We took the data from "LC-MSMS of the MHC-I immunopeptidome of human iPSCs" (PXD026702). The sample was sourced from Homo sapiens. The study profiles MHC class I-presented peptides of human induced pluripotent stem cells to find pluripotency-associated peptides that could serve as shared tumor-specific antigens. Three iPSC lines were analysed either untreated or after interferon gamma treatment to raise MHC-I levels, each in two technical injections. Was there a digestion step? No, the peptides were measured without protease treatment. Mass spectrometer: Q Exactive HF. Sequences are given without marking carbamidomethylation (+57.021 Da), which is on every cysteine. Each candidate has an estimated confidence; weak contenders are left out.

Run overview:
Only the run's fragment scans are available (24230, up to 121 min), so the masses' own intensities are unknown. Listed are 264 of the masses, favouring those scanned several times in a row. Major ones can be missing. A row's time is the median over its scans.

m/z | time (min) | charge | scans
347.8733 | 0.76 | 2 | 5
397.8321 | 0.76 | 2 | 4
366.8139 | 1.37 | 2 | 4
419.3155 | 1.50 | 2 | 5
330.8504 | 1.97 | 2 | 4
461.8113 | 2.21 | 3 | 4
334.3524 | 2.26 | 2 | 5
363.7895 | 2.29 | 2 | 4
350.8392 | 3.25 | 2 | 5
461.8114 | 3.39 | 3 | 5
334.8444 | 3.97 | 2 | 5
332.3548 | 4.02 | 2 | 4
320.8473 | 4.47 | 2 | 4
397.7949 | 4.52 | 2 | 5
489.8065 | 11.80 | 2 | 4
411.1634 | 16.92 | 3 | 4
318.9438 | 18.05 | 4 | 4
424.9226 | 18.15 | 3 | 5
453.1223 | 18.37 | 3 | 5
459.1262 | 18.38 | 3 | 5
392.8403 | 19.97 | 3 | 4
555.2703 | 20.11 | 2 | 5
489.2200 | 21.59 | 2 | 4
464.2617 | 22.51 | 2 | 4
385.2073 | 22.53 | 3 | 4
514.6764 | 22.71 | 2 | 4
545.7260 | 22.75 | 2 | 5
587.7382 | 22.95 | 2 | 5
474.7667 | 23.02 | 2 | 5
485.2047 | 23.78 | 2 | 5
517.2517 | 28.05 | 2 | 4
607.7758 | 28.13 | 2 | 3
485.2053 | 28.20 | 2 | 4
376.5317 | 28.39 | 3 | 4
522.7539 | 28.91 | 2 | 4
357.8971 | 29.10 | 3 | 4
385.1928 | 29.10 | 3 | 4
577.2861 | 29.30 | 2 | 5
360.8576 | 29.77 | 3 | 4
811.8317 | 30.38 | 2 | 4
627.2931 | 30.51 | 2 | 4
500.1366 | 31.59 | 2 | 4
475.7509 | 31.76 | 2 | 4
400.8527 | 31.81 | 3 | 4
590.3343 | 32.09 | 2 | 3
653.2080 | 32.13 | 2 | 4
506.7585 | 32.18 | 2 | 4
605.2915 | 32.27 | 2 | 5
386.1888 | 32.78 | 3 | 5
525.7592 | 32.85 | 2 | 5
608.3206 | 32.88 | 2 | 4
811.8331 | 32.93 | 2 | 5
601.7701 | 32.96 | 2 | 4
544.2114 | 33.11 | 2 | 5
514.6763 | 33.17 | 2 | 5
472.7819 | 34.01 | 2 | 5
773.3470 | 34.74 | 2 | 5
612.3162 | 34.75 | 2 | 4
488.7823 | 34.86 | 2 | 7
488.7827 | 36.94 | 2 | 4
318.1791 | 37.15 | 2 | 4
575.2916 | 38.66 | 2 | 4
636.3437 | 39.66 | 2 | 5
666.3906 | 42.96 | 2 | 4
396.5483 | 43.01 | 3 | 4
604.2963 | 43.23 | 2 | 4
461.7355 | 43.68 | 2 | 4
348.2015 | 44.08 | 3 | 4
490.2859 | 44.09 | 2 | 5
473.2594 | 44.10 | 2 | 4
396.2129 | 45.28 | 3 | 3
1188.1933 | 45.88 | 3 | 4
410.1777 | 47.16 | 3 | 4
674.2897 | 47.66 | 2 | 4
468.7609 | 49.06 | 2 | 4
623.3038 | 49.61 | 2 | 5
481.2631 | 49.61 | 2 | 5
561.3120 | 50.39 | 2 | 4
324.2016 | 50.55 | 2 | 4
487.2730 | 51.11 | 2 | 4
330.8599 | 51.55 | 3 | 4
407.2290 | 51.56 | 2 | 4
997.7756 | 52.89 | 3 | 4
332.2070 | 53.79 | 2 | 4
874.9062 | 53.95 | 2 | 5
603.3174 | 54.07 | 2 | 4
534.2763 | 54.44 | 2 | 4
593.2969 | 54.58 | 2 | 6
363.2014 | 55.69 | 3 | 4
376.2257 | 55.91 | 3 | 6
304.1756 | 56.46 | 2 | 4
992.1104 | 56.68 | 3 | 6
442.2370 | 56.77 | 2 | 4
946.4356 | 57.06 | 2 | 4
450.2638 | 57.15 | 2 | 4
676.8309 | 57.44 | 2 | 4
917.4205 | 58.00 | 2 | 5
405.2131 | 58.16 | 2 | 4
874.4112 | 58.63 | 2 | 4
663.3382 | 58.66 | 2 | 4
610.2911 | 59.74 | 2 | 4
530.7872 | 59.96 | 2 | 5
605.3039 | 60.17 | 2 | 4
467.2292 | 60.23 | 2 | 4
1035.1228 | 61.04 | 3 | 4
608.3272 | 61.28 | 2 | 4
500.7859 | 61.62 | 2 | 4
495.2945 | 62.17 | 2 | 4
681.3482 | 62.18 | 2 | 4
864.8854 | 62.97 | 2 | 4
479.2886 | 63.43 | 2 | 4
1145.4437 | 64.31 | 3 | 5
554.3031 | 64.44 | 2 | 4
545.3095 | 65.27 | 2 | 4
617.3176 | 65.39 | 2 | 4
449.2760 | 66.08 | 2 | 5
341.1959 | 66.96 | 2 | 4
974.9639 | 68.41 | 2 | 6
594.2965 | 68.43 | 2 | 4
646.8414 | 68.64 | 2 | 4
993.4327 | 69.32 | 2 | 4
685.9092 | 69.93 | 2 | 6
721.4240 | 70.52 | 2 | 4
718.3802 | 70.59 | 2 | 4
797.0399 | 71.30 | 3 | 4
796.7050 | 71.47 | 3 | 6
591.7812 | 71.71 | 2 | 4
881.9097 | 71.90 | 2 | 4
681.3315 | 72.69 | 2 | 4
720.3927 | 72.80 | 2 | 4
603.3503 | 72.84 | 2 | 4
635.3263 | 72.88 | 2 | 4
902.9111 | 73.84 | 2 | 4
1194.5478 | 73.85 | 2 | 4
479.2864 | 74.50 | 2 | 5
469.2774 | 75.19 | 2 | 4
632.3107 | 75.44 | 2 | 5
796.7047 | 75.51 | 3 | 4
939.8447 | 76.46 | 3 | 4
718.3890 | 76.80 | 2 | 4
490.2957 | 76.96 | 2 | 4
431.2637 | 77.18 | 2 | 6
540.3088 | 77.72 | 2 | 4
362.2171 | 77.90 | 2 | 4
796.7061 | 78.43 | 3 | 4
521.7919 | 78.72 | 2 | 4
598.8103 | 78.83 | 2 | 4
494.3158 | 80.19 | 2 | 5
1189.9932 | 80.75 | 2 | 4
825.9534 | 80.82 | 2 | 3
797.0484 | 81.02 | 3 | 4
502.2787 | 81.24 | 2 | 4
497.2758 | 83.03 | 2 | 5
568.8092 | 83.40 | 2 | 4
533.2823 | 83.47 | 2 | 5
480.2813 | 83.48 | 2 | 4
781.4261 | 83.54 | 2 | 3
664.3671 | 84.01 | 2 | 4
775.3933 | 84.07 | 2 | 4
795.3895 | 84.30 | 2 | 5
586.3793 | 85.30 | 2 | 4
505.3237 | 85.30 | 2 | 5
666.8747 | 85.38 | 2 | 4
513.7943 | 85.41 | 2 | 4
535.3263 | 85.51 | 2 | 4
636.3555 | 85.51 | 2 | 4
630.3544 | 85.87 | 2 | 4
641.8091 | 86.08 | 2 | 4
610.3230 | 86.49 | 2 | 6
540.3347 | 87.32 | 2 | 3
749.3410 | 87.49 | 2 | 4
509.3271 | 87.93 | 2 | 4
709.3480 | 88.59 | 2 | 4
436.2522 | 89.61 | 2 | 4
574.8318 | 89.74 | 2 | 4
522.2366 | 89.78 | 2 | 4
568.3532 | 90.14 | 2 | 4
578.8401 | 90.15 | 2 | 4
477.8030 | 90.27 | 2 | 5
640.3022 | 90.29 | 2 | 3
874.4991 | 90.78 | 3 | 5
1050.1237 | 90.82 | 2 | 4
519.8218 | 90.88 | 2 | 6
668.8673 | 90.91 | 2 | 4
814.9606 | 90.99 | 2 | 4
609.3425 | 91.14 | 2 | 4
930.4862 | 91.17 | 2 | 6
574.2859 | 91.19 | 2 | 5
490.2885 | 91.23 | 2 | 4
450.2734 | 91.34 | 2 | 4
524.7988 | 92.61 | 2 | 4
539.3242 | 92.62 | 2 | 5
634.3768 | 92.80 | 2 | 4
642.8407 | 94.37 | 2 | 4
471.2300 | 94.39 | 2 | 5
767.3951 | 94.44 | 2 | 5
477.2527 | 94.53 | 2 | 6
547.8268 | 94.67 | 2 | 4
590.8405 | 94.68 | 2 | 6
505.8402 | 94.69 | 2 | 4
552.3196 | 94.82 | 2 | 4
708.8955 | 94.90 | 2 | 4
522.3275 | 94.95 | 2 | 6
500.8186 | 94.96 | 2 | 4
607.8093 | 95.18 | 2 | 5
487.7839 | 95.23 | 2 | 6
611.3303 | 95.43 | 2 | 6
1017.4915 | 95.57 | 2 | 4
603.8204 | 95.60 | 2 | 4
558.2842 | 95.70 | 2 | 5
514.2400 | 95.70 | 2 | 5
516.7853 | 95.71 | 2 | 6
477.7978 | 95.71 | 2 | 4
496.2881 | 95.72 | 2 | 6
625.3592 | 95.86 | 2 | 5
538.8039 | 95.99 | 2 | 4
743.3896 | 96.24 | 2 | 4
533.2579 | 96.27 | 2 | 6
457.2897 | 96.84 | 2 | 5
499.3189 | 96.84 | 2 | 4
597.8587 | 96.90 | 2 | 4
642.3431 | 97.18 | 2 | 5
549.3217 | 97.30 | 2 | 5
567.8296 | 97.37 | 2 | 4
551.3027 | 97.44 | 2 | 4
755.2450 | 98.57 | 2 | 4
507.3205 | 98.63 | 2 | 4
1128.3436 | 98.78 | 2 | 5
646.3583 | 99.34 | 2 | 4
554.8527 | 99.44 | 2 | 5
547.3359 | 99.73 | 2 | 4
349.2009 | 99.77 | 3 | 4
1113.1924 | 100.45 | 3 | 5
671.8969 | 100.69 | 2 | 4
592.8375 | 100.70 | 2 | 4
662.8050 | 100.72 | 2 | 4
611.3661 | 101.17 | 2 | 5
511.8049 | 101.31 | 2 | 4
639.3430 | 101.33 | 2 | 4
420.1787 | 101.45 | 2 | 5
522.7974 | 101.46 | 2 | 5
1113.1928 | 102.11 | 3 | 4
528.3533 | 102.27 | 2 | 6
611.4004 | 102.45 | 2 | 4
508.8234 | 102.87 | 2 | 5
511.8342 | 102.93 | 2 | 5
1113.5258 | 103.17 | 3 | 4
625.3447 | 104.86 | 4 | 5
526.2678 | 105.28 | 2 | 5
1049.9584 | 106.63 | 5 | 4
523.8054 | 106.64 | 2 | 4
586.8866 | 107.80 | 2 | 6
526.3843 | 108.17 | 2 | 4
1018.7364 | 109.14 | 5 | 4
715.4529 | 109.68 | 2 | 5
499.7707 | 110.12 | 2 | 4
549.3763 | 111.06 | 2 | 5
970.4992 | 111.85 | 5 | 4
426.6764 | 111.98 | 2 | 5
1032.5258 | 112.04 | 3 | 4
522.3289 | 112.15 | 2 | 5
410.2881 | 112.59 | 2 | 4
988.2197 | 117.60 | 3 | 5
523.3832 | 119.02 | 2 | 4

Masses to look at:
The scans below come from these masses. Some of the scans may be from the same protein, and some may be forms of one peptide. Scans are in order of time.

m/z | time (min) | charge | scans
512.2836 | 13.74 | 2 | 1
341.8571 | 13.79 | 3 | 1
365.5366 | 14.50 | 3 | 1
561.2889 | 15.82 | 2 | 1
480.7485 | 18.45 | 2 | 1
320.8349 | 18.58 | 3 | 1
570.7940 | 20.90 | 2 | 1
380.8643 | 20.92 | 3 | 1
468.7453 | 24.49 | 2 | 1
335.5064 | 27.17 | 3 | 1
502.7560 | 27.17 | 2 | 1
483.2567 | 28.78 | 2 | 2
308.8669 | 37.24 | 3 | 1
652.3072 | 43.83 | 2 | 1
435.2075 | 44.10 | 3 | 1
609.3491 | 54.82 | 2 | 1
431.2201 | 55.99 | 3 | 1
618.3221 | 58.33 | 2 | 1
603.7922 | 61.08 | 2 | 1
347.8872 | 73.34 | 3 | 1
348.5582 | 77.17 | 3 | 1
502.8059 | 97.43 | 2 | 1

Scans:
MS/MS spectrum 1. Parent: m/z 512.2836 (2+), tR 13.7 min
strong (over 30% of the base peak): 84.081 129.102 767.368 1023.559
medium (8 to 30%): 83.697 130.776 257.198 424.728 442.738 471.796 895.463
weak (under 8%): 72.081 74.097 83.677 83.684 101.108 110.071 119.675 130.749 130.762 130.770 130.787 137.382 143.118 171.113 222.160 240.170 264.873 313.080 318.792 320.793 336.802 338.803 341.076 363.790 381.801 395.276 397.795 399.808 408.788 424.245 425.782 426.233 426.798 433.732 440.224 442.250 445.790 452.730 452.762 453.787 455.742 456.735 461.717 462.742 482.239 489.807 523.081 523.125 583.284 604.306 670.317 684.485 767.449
Best hit: KKPSTGSRY 99%
Source protein: Condensin complex subunit 1 (NCAPD2, Q15021)
Annotated peaks: 482.239 y4+ | 583.284 y5+ | 670.317 y6+ | 767.368 y7+ | 895.463 y8+ | 257.198 b2+ | 240.170 b2-NH3+ | 101.108 a1+ | 1023.559 prec+ | 84.081 imm K-NH3

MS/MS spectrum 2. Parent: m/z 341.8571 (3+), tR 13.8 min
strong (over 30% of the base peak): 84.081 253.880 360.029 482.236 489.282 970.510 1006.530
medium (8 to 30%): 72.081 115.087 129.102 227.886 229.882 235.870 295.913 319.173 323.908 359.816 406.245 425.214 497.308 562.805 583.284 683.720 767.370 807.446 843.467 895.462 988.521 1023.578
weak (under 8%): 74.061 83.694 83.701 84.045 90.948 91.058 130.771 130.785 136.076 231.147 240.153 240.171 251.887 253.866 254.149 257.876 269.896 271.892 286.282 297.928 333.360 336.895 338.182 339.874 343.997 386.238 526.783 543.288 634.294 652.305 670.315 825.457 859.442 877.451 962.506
The same neutral mass as scan 1, in a different charge state and at about the same time. Shared peaks include that scan's y4+, y5+, y6+, y7+ and y8+.
Best hit: KKPSTGSRY 99%
Source protein: Condensin complex subunit 1 (NCAPD2, Q15021)
Annotated peaks: 338.182 y2+ | 425.214 y3+ | 482.236 y4+ | 583.284 y5+ | 670.315 y6+ | 767.370 y7+ | 895.462 y8+ | 129.102 b2++ | 652.305 y6-H2O+ | 877.451 y8-H2O+ | 240.171 b2-NH3+ | 825.457 b8-NH3+ | 74.061 imm T | 84.081 imm K-NH3 | 136.076 imm Y

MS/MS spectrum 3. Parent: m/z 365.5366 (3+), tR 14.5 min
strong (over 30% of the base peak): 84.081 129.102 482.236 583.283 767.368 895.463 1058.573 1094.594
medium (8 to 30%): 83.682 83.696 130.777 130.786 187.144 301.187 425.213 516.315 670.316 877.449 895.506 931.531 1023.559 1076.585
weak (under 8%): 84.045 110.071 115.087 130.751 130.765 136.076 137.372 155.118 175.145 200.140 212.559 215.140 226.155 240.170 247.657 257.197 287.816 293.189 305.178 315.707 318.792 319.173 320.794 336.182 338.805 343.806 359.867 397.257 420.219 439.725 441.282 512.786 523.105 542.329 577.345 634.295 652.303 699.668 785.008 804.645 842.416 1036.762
Against scan 1, this peptide measures about 71.04 Da heavier. Shared peaks include that scan's y4+, y5+, y6+, y7+ and y8+.
Best hit: AKKPSTGSRY 99%
Source protein: Condensin complex subunit 1 (NCAPD2, Q15021)
Annotated peaks: 425.213 y3+ | 482.236 y4+ | 583.283 y5+ | 670.316 y6+ | 767.368 y7+ | 895.463 y8+ | 1023.559 y9+ | 200.140 b2+ | 652.303 y6-H2O+ | 877.449 y8-H2O+ | 439.725 y8-NH3++ | 247.657 b5-H2O++ | 895.506 b9-H2O+ | 1094.594 prec+ | 441.282 internal KKPS | 84.081 imm K-NH3 | 136.076 imm Y

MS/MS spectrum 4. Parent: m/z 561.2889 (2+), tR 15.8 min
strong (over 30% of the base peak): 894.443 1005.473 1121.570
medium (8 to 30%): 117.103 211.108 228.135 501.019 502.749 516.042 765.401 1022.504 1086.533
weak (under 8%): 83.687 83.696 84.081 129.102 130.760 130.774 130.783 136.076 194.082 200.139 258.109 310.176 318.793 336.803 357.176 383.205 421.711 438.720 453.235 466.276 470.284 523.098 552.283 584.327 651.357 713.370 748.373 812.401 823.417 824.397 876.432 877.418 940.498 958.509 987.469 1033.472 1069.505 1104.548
Best hit: VQENGQRKY 99%
Source protein: RNA-binding protein 47 (RBM47, A0AV96) (or a close relative)
Annotated peaks: 310.176 y2+ | 466.276 y3+ | 651.357 y5+ | 765.401 y6+ | 383.205 y6++ | 894.443 y7+ | 1022.504 y8+ | 228.135 b2+ | 357.176 b3+ | 812.401 b7+ | 940.498 b8+ | 748.373 y6-NH3+ | 876.432 y7-H2O+ | 877.418 y7-NH3+ | 438.720 y7-H2O++ | 1005.473 y8-NH3+ | 502.749 y8-H2O++ | 211.108 b2-NH3+ | 200.139 a2+ | 552.283 prec-H2O++ | 1121.570 prec+ | 258.109 internal QE | 470.284 internal GQRK | 84.081 imm K-NH3 | 136.076 imm Y

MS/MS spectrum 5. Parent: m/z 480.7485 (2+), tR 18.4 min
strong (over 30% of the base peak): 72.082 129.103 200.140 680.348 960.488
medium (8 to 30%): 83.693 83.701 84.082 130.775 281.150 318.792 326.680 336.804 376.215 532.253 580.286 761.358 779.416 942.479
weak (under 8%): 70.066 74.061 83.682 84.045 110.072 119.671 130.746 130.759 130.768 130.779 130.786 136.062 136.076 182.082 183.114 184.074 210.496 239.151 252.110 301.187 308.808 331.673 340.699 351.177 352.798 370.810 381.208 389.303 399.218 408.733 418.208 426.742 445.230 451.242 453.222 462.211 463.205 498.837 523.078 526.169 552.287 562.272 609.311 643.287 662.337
Best hit: AKTQGGHVY 99%
Source protein: RCC1 and BTB domain-containing protein 1 (RCBTB1, Q8NDN9) (or a close relative)
Annotated peaks: 182.082 y1+ | 281.150 y2+ | 418.208 y3+ | 532.253 y5+ | 761.358 y7+ | 445.230 y8++ | 200.140 b2+ | 301.187 b3+ | 680.348 b7+ | 779.416 b8+ | 643.287 y6-NH3+ | 183.114 b2-NH3+ | 662.337 b7-H2O+ | 331.673 b7-H2O++ | 381.208 b8-H2O++ | 960.488 prec+ | 252.110 internal GGH | 351.177 internal GGHV | 72.082 imm V | 74.061 imm T | 84.045 imm Q-NH3 | 84.082 imm K-NH3 | 110.072 imm H | 136.076 imm Y

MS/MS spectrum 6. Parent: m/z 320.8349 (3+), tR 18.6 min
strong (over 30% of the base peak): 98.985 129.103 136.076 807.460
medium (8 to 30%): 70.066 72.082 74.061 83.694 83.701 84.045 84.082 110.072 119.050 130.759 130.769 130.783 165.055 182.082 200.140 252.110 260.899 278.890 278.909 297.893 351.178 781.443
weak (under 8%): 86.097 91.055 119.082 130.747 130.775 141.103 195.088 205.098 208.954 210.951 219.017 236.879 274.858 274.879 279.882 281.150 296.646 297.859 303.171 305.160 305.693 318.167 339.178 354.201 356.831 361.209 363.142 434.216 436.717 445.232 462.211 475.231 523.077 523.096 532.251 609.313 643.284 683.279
The same neutral mass as scan 5, in a different charge state and at about the same time. The peaks in common include that scan's b2+, y1+, y2+, y5+ and y8++.
Best hit: AKTQGGHVY 99%
Source protein: RCC1 and BTB domain-containing protein 1 (RCBTB1, Q8NDN9) (or a close relative)
Annotated peaks: 182.082 y1+ | 281.150 y2+ | 475.231 y4+ | 532.251 y5+ | 445.232 y8++ | 200.140 b2+ | 643.284 y6-NH3+ | 436.717 y8-NH3++ | 252.110 internal GGH | 351.178 internal GGHV | 72.082 imm V | 74.061 imm T | 84.045 imm Q-NH3 | 84.082 imm K-NH3 | 110.072 imm H | 136.076 imm Y

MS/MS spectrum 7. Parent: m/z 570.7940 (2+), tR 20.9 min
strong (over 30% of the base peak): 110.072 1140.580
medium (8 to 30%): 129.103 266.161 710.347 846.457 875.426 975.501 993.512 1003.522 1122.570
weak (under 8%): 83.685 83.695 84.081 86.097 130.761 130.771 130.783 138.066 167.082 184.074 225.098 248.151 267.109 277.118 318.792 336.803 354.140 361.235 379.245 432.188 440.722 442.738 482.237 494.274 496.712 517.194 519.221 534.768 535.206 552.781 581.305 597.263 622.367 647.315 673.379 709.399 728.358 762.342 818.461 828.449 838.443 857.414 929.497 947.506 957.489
Best hit: HKIDKSHEF 99%
Source protein: BRISC and BRCA1-A complex member 1 (BABAM1, Q9NWV8)
Annotated peaks: 432.188 y3+ | 519.221 y4+ | 647.315 y5+ | 762.342 y6+ | 875.426 y7+ | 1003.522 y8+ | 266.161 b2+ | 379.245 b3+ | 494.274 b4+ | 622.367 b5+ | 709.399 b6+ | 846.457 b7+ | 975.501 b8+ | 277.118 y2-H2O+ | 857.414 y7-H2O+ | 248.151 b2-H2O+ | 361.235 b3-H2O+ | 828.449 b7-H2O+ | 957.489 b8-H2O+ | 818.461 a7+ | 947.506 a8+ | 1140.580 prec+ | 225.098 internal SH | 267.109 internal HE | 354.140 internal SHE | 482.237 internal KSHE | 84.081 imm K-NH3 | 86.097 imm L/I | 110.072 imm H

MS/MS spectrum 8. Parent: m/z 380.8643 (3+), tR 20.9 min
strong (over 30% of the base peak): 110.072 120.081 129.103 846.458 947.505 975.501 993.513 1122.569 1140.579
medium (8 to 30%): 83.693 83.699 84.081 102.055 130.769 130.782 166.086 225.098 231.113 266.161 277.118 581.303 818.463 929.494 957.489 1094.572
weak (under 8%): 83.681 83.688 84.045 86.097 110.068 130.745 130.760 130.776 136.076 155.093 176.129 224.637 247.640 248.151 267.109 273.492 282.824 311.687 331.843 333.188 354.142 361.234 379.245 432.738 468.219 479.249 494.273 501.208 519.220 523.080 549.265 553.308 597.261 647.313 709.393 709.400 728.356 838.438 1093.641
Same neutral mass as scan 7, at another charge and at about the same time. The peaks in common include scan 7's b2+, b3+, b4+, b6+, b7+, b8+, y4+ and y5+.
Best hit: HKIDKSHEF 99%
Source protein: BRISC and BRCA1-A complex member 1 (BABAM1, Q9NWV8)
Annotated peaks: 166.086 y1+ | 519.220 y4+ | 647.313 y5+ | 266.161 b2+ | 379.245 b3+ | 494.273 b4+ | 247.640 b4++ | 311.687 b5++ | 709.400 b6+ | 846.458 b7+ | 975.501 b8+ | 277.118 y2-H2O+ | 501.208 y4-H2O+ | 248.151 b2-H2O+ | 361.234 b3-H2O+ | 957.489 b8-H2O+ | 479.249 b8-H2O++ | 818.463 a7+ | 947.505 a8+ | 1140.579 prec+ | 225.098 internal SH | 267.109 internal HE | 354.142 internal SHE | 468.219 internal DKSH | 84.045 imm E-H2O | 84.081 imm K-NH3 | 86.097 imm L/I | 102.055 imm E | 110.072 imm H | 120.081 imm F

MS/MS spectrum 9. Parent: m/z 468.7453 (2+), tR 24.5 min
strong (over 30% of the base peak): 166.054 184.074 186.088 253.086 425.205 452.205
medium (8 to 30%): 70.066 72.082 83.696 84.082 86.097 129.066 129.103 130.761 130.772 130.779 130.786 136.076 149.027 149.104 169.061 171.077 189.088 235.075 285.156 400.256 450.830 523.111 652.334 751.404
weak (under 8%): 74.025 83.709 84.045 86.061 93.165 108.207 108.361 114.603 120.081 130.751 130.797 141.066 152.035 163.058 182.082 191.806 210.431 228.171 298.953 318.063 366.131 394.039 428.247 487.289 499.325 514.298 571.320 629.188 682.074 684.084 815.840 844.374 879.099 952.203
Best hit: GQVKTGISM(ox) 99%
Source protein: Zinc finger protein 507 (ZNF507, Q8TCN5)
Annotated peaks: 166.054 y1+ | 253.086 y2+ | 652.334 y6+ | 751.404 y7+ | 186.088 b2+ | 285.156 b3+ | 514.298 b5+ | 571.320 b6+ | 189.088 y2-CH4SO+ | 235.075 y2-H2O+ | 169.061 b2-NH3+ | 400.256 internal KTGI | 72.082 imm V | 84.045 imm Q-NH3 | 84.082 imm K-NH3 | 86.097 imm L/I

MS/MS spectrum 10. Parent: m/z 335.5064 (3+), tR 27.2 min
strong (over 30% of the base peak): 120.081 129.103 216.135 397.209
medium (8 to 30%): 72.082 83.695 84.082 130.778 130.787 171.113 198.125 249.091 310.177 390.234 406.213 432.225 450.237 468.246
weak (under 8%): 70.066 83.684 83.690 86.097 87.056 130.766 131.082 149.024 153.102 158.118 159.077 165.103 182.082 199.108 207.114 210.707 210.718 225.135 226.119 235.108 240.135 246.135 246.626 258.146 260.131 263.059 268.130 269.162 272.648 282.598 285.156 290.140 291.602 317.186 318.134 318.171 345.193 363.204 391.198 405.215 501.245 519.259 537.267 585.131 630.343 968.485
Best hit: SKFSSASKY 99%
Source protein: Eukaryotic translation initiation factor 4B (EIF4B, P23588)
Annotated peaks: 182.082 y1+ | 310.177 y2+ | 397.209 y3+ | 199.108 y3++ | 468.246 y4+ | 216.135 b2+ | 363.204 b3+ | 450.237 b4+ | 537.267 b5+ | 198.125 b2-H2O+ | 345.193 b3-H2O+ | 432.225 b4-H2O+ | 519.259 b5-H2O+ | 260.131 b5-H2O++ | 84.082 imm K-NH3 | 120.081 imm F

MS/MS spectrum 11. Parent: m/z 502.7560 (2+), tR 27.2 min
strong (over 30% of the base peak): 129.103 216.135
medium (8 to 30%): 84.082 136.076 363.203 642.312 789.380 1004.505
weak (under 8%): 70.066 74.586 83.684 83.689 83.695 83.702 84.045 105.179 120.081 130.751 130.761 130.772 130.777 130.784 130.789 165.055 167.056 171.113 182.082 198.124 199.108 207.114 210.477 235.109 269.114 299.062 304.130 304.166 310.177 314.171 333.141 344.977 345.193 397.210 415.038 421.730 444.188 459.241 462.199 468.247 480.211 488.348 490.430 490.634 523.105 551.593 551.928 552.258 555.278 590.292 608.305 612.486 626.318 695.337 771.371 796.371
The same neutral mass as scan 10, in a different charge state and at about the same time. Recurring here: that scan's b2+, b3+, y1+, y2+, y3+ and y4+.
Best hit: SKFSSASKY 99%
Source protein: Eukaryotic translation initiation factor 4B (EIF4B, P23588)
Annotated peaks: 182.082 y1+ | 310.177 y2+ | 397.210 y3+ | 468.247 y4+ | 555.278 y5+ | 642.312 y6+ | 789.380 y7+ | 459.241 y8++ | 216.135 b2+ | 363.203 b3+ | 608.305 b6+ | 695.337 b7+ | 771.371 y7-H2O+ | 198.124 b2-H2O+ | 199.108 b2-NH3+ | 345.193 b3-H2O+ | 590.292 b6-H2O+ | 1004.505 prec+ | 333.141 internal SSAS | 84.082 imm K-NH3 | 120.081 imm F | 136.076 imm Y

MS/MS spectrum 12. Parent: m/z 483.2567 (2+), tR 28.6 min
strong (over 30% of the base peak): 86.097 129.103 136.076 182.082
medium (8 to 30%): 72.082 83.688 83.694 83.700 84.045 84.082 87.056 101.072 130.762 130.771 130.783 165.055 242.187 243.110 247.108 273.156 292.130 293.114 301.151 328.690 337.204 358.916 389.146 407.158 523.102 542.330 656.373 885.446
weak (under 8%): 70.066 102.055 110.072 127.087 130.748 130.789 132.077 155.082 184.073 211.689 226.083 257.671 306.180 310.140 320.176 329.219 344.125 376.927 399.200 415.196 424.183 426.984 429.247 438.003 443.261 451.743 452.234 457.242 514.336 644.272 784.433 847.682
Best hit: LKSGGVNQY 99%
Source protein: Condensin complex subunit 1 (NCAPD2, Q15021)
Annotated peaks: 182.082 y1+ | 310.140 y2+ | 424.183 y3+ | 242.187 b2+ | 329.219 b3+ | 443.261 b5+ | 542.330 b6+ | 656.373 b7+ | 328.690 b7++ | 784.433 b8+ | 292.130 y2-H2O+ | 293.114 y2-NH3+ | 407.158 y3-NH3+ | 320.176 b7-NH3++ | 514.336 a6+ | 273.156 internal KSG | 301.151 internal SGGV | 399.200 internal GVNQ | 72.082 imm V | 84.045 imm Q-NH3 | 84.082 imm K-NH3 | 86.097 imm L/I | 87.056 imm N | 101.072 imm Q | 136.076 imm Y

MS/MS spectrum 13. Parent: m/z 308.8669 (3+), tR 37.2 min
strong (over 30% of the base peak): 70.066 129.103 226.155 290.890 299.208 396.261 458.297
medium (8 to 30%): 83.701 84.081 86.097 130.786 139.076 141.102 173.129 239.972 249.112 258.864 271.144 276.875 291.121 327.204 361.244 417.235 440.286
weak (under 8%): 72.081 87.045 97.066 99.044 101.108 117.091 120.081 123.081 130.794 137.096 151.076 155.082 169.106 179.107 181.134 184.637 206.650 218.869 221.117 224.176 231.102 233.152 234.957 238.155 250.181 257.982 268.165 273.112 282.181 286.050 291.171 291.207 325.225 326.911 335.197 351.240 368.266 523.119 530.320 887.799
Best hit: KLGPAPKTL 99%
Source protein: Helicase-like transcription factor (HLTF, Q14527)
Annotated peaks: 233.152 y2+ | 361.244 y3+ | 458.297 y4+ | 299.208 b3+ | 396.261 b4+ | 440.286 y4-H2O+ | 224.176 b2-H2O+ | 282.181 b3-NH3+ | 141.102 b3-H2O++ | 101.108 a1+ | 368.266 a4+ | 155.082 internal GP | 226.155 internal PK | 268.165 internal LGP | 327.204 internal PKT | 70.066 imm P | 84.081 imm K-NH3 | 86.097 imm L/I

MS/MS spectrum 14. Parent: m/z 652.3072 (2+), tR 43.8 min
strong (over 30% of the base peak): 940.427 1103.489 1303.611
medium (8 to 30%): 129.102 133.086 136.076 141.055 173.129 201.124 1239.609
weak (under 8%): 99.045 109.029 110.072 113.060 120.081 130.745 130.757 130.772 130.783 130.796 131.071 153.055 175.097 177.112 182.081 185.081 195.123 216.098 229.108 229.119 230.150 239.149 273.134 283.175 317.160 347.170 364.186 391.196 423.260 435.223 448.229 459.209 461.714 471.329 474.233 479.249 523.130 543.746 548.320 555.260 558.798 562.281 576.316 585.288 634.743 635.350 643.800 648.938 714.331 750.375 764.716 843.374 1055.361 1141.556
Best hit: TVYPEEHSRW 99%
Source protein: Arginine/serine-rich protein 1 (RSRP1, Q9BUV0)
Annotated peaks: 448.229 y3+ | 585.288 y4+ | 714.331 y5+ | 843.374 y6+ | 940.427 y7+ | 1103.489 y8+ | 201.124 b2+ | 364.186 b3+ | 461.714 y7-H2O++ | 173.129 a2+ | 1303.611 prec+ | 110.072 imm H | 136.076 imm Y

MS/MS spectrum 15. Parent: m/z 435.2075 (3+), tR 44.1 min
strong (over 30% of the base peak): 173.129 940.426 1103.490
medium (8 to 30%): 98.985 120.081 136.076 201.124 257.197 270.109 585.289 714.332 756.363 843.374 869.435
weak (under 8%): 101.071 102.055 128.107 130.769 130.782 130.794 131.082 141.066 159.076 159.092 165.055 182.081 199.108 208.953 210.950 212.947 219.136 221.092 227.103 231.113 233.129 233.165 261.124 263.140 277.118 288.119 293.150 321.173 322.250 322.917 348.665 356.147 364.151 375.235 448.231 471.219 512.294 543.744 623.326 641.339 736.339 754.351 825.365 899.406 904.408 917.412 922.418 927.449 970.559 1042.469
Same neutral mass as scan 14, at another charge and at about the same time. Shared peaks include scan 14's b2+, y3+, y4+, y5+, y6+, y7+ and y8+.
Best hit: TVYPEEHSRW 99%
Source protein: Arginine/serine-rich protein 1 (RSRP1, Q9BUV0)
Annotated peaks: 448.231 y3+ | 585.289 y4+ | 293.150 y4++ | 714.332 y5+ | 843.374 y6+ | 940.426 y7+ | 1103.490 y8+ | 201.124 b2+ | 348.665 y5-H2O++ | 825.365 y6-H2O+ | 922.418 y7-H2O+ | 173.129 a2+ | 199.108 internal PE-CO | 227.103 internal PE | 233.129 internal YP-CO | 261.124 internal YP | 263.140 internal VY | 356.147 internal PEE | 736.339 internal PEEHSR | 102.055 imm E | 136.076 imm Y | 159.092 imm W

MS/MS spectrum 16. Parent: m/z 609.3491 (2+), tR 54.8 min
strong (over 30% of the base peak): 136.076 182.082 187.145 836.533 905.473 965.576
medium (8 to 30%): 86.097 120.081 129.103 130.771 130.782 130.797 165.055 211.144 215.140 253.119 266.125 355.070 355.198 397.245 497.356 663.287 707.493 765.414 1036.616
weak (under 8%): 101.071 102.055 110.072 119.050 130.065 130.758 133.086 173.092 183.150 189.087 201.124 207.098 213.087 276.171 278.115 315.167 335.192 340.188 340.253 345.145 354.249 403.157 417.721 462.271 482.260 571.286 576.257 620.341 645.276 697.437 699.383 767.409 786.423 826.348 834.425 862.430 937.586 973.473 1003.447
Best hit: RKVLPLEEAY 99%
Source protein: EH domain-containing protein 4 (EHD4, Q9H223)
Annotated peaks: 182.082 y1+ | 253.119 y2+ | 834.425 y7+ | 497.356 b4+ | 707.493 b6+ | 354.249 b6++ | 836.533 b7+ | 965.576 b8+ | 1036.616 b9+ | 937.586 a8+ | 340.188 internal PLE | 86.097 imm L/I | 102.055 imm E | 136.076 imm Y

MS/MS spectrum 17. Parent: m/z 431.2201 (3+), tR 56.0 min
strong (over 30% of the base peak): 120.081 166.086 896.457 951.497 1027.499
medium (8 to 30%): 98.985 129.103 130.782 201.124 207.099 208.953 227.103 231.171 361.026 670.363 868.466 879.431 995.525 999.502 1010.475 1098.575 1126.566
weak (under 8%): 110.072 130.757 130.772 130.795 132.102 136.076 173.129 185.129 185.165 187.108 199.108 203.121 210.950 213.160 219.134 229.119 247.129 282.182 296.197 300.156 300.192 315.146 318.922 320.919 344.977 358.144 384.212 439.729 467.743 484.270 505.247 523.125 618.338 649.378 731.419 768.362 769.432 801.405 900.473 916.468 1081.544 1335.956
Best hit: KQREQPEMVF 99%
Source protein: Protein transport protein Sec24D (SEC24D, O94855)
Annotated peaks: 166.086 y1+ | 670.363 b5+ | 384.212 b6++ | 896.457 b7+ | 1027.499 b8+ | 1126.566 b9+ | 120.081 b2-H2O++ | 879.431 b7-NH3+ | 439.729 b7-H2O++ | 1010.475 b8-NH3+ | 505.247 b8-H2O++ | 868.466 a7+ | 999.502 a8+ | 1098.575 a9+ | 199.108 internal PE-CO | 227.103 internal PE | 358.144 internal PEM

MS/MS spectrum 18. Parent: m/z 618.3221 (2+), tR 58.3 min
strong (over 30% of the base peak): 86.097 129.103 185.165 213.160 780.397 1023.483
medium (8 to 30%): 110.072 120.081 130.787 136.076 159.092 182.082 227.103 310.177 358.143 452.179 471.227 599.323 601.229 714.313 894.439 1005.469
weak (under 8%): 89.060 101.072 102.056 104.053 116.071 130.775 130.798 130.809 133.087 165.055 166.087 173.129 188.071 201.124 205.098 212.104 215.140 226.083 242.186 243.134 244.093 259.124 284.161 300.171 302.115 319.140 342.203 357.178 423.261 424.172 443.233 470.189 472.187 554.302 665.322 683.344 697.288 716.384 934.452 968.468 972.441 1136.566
Best hit: VIENPEMLKY 99%
Source protein: Protein HIRA (HIRA, P54198)
Annotated peaks: 182.082 y1+ | 310.177 y2+ | 423.261 y3+ | 554.302 y4+ | 683.344 y5+ | 780.397 y6+ | 894.439 y7+ | 1023.483 y8+ | 1136.566 y9+ | 213.160 b2+ | 342.203 b3+ | 1005.469 y8-H2O+ | 185.165 a2+ | 212.104 internal NP | 215.140 internal IE-CO | 226.083 internal EN-H2O | 227.103 internal PE | 242.186 internal LK | 243.134 internal IE | 244.093 internal EN | 357.178 internal IEN | 358.143 internal PEM | 470.189 internal ENPE | 471.227 internal PEML | 472.187 internal NPEM | 599.323 internal PEMLK | 86.097 imm L/I | 102.056 imm E | 104.053 imm M | 136.076 imm Y

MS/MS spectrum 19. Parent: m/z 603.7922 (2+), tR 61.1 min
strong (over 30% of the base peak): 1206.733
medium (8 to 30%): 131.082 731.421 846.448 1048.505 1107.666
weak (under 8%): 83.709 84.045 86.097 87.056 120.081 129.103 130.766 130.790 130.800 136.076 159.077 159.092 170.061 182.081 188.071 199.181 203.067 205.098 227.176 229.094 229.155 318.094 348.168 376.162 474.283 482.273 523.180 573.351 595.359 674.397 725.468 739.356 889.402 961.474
Best hit: SASDDGTVRIW 99%
Source protein: WD repeat-containing protein 26 (WDR26, Q9H7D7)
Annotated peaks: 205.098 y1+ | 474.283 y3+ | 573.351 y4+ | 674.397 y5+ | 731.421 y6+ | 846.448 y7+ | 961.474 y8+ | 1048.505 y9+ | 159.077 b2+ | 889.402 b9+ | 131.082 a2+ | 318.094 internal SDD | 86.097 imm L/I | 159.092 imm W

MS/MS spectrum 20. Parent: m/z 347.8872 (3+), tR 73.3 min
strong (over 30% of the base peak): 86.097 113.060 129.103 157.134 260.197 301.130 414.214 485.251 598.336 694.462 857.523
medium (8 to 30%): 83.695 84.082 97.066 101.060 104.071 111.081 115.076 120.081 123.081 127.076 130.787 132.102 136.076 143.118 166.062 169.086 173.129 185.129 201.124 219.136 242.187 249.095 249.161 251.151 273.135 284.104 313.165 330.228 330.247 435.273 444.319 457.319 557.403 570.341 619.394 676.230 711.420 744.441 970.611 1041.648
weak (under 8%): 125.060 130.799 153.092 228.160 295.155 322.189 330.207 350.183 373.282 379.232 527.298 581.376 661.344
Best hit: ALYHLAIKL 99%
Source protein: A-kinase anchor protein 11 (AKAP11, Q9UKA4)
Annotated peaks: 132.102 y1+ | 260.197 y2+ | 373.282 y3+ | 444.319 y4+ | 557.403 y5+ | 694.462 y6+ | 857.523 y7+ | 970.611 y8+ | 185.129 b2+ | 485.251 b4+ | 598.336 b5+ | 242.187 y2-H2O+ | 157.134 a2+ | 570.341 a5+ | 1041.648 prec+ | 251.151 internal HL | 273.135 internal YH-CO | 301.130 internal YH | 322.189 internal HLA | 414.214 internal LYH | 435.273 internal HLAI | 527.298 internal LYHL | 84.082 imm K-NH3 | 86.097 imm L/I | 136.076 imm Y

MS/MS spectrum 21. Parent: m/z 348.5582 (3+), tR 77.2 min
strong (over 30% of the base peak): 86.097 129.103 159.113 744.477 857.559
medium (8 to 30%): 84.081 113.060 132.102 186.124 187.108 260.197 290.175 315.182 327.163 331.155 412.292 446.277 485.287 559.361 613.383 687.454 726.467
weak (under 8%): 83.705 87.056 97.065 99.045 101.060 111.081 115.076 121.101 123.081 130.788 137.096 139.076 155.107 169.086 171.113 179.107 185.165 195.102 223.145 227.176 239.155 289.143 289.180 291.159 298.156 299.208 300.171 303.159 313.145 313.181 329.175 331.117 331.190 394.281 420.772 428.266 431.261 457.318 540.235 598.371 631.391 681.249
Best hit: SVLGKIWKL 99%
Source protein: EH domain-containing protein 4 (EHD4, Q9H223) (or a close relative)
Annotated peaks: 132.102 y1+ | 260.197 y2+ | 446.277 y3+ | 559.361 y4+ | 687.454 y5+ | 744.477 y6+ | 857.559 y7+ | 187.108 b2+ | 428.266 y3-H2O+ | 420.772 y7-NH3++ | 159.113 a2+ | 171.113 internal LG | 186.124 internal GK | 299.208 internal LGK | 300.171 internal IW | 315.182 internal WK | 412.292 internal LGKI | 485.287 internal GKIW | 84.081 imm K-NH3 | 86.097 imm L/I

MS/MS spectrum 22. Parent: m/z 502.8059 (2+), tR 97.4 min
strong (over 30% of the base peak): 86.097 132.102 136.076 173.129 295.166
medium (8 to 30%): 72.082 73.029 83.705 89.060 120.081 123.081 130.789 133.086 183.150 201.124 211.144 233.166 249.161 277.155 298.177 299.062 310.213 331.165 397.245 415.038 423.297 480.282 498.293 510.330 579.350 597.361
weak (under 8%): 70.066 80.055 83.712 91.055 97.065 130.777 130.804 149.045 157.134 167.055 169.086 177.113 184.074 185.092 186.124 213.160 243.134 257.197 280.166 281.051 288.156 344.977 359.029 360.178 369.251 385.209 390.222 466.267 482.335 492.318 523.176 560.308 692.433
Best hit: SISPIVLYL 98%
Source protein: ORM1-like protein 2 (ORMDL2, Q53FV1)
Annotated peaks: 132.102 y1+ | 295.166 y2+ | 201.124 b2+ | 288.156 b3+ | 385.209 b4+ | 498.293 b5+ | 597.361 b6+ | 277.155 y2-H2O+ | 480.282 b5-H2O+ | 579.350 b6-H2O+ | 692.433 b7-H2O+ | 173.129 a2+ | 183.150 internal PI-CO | 185.092 internal SP | 211.144 internal PI | 213.160 internal IV | 280.166 internal ISP-H2O | 298.177 internal ISP | 310.213 internal PIV | 397.245 internal SPIV | 423.297 internal PIVL | 70.066 imm P | 72.082 imm V | 86.097 imm L/I | 136.076 imm Y

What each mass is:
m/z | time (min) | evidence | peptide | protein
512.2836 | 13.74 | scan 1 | KKPSTGSRY | NCAPD2
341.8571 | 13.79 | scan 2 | KKPSTGSRY | NCAPD2
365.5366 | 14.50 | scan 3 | AKKPSTGSRY | NCAPD2
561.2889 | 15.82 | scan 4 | VQENGQRKY | RBM47 (or a close relative)
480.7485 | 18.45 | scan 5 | AKTQGGHVY | RCBTB1 (or a close relative)
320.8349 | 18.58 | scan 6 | AKTQGGHVY | RCBTB1 (or a close relative)
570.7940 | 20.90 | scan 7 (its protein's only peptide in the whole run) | HKIDKSHEF | BABAM1 (rests on one peptide)
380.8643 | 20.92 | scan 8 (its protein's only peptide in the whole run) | HKIDKSHEF | BABAM1 (rests on one peptide)
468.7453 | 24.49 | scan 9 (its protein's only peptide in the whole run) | GQVKTGISM(ox) | ZNF507 (rests on one peptide)
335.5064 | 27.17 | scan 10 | SKFSSASKY | EIF4B
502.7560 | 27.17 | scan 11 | SKFSSASKY | EIF4B
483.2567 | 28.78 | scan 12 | LKSGGVNQY | NCAPD2
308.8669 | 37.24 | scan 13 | KLGPAPKTL | HLTF
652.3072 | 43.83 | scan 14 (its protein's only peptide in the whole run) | TVYPEEHSRW | RSRP1 (rests on one peptide)
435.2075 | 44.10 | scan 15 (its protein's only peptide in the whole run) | TVYPEEHSRW | RSRP1 (rests on one peptide)
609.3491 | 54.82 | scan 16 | RKVLPLEEAY | EHD4
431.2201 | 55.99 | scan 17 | KQREQPEMVF | SEC24D
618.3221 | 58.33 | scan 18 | VIENPEMLKY | HIRA
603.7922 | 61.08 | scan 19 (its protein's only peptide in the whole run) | SASDDGTVRIW | WDR26 (rests on one peptide)
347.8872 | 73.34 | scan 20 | ALYHLAIKL | AKAP11
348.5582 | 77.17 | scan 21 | SVLGKIWKL | EHD4 (or a close relative)
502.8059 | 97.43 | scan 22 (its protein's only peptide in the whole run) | SISPIVLYL | ORMDL2 (rests on one peptide)

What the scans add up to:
- Scans 1, 2, 3 and 12: 3 peptides of Condensin complex subunit 1 (NCAPD2, Q15021). These scans cover residues 18-26 and 1316-1325 of its 1401 residues.
- Scans 16 and 21: 2 peptides of EH domain-containing protein 4 (EHD4, Q9H223). These scans cover residues 34-43 and 482-490 of its 541 residues. 1 of the peptides could also come from a close relative.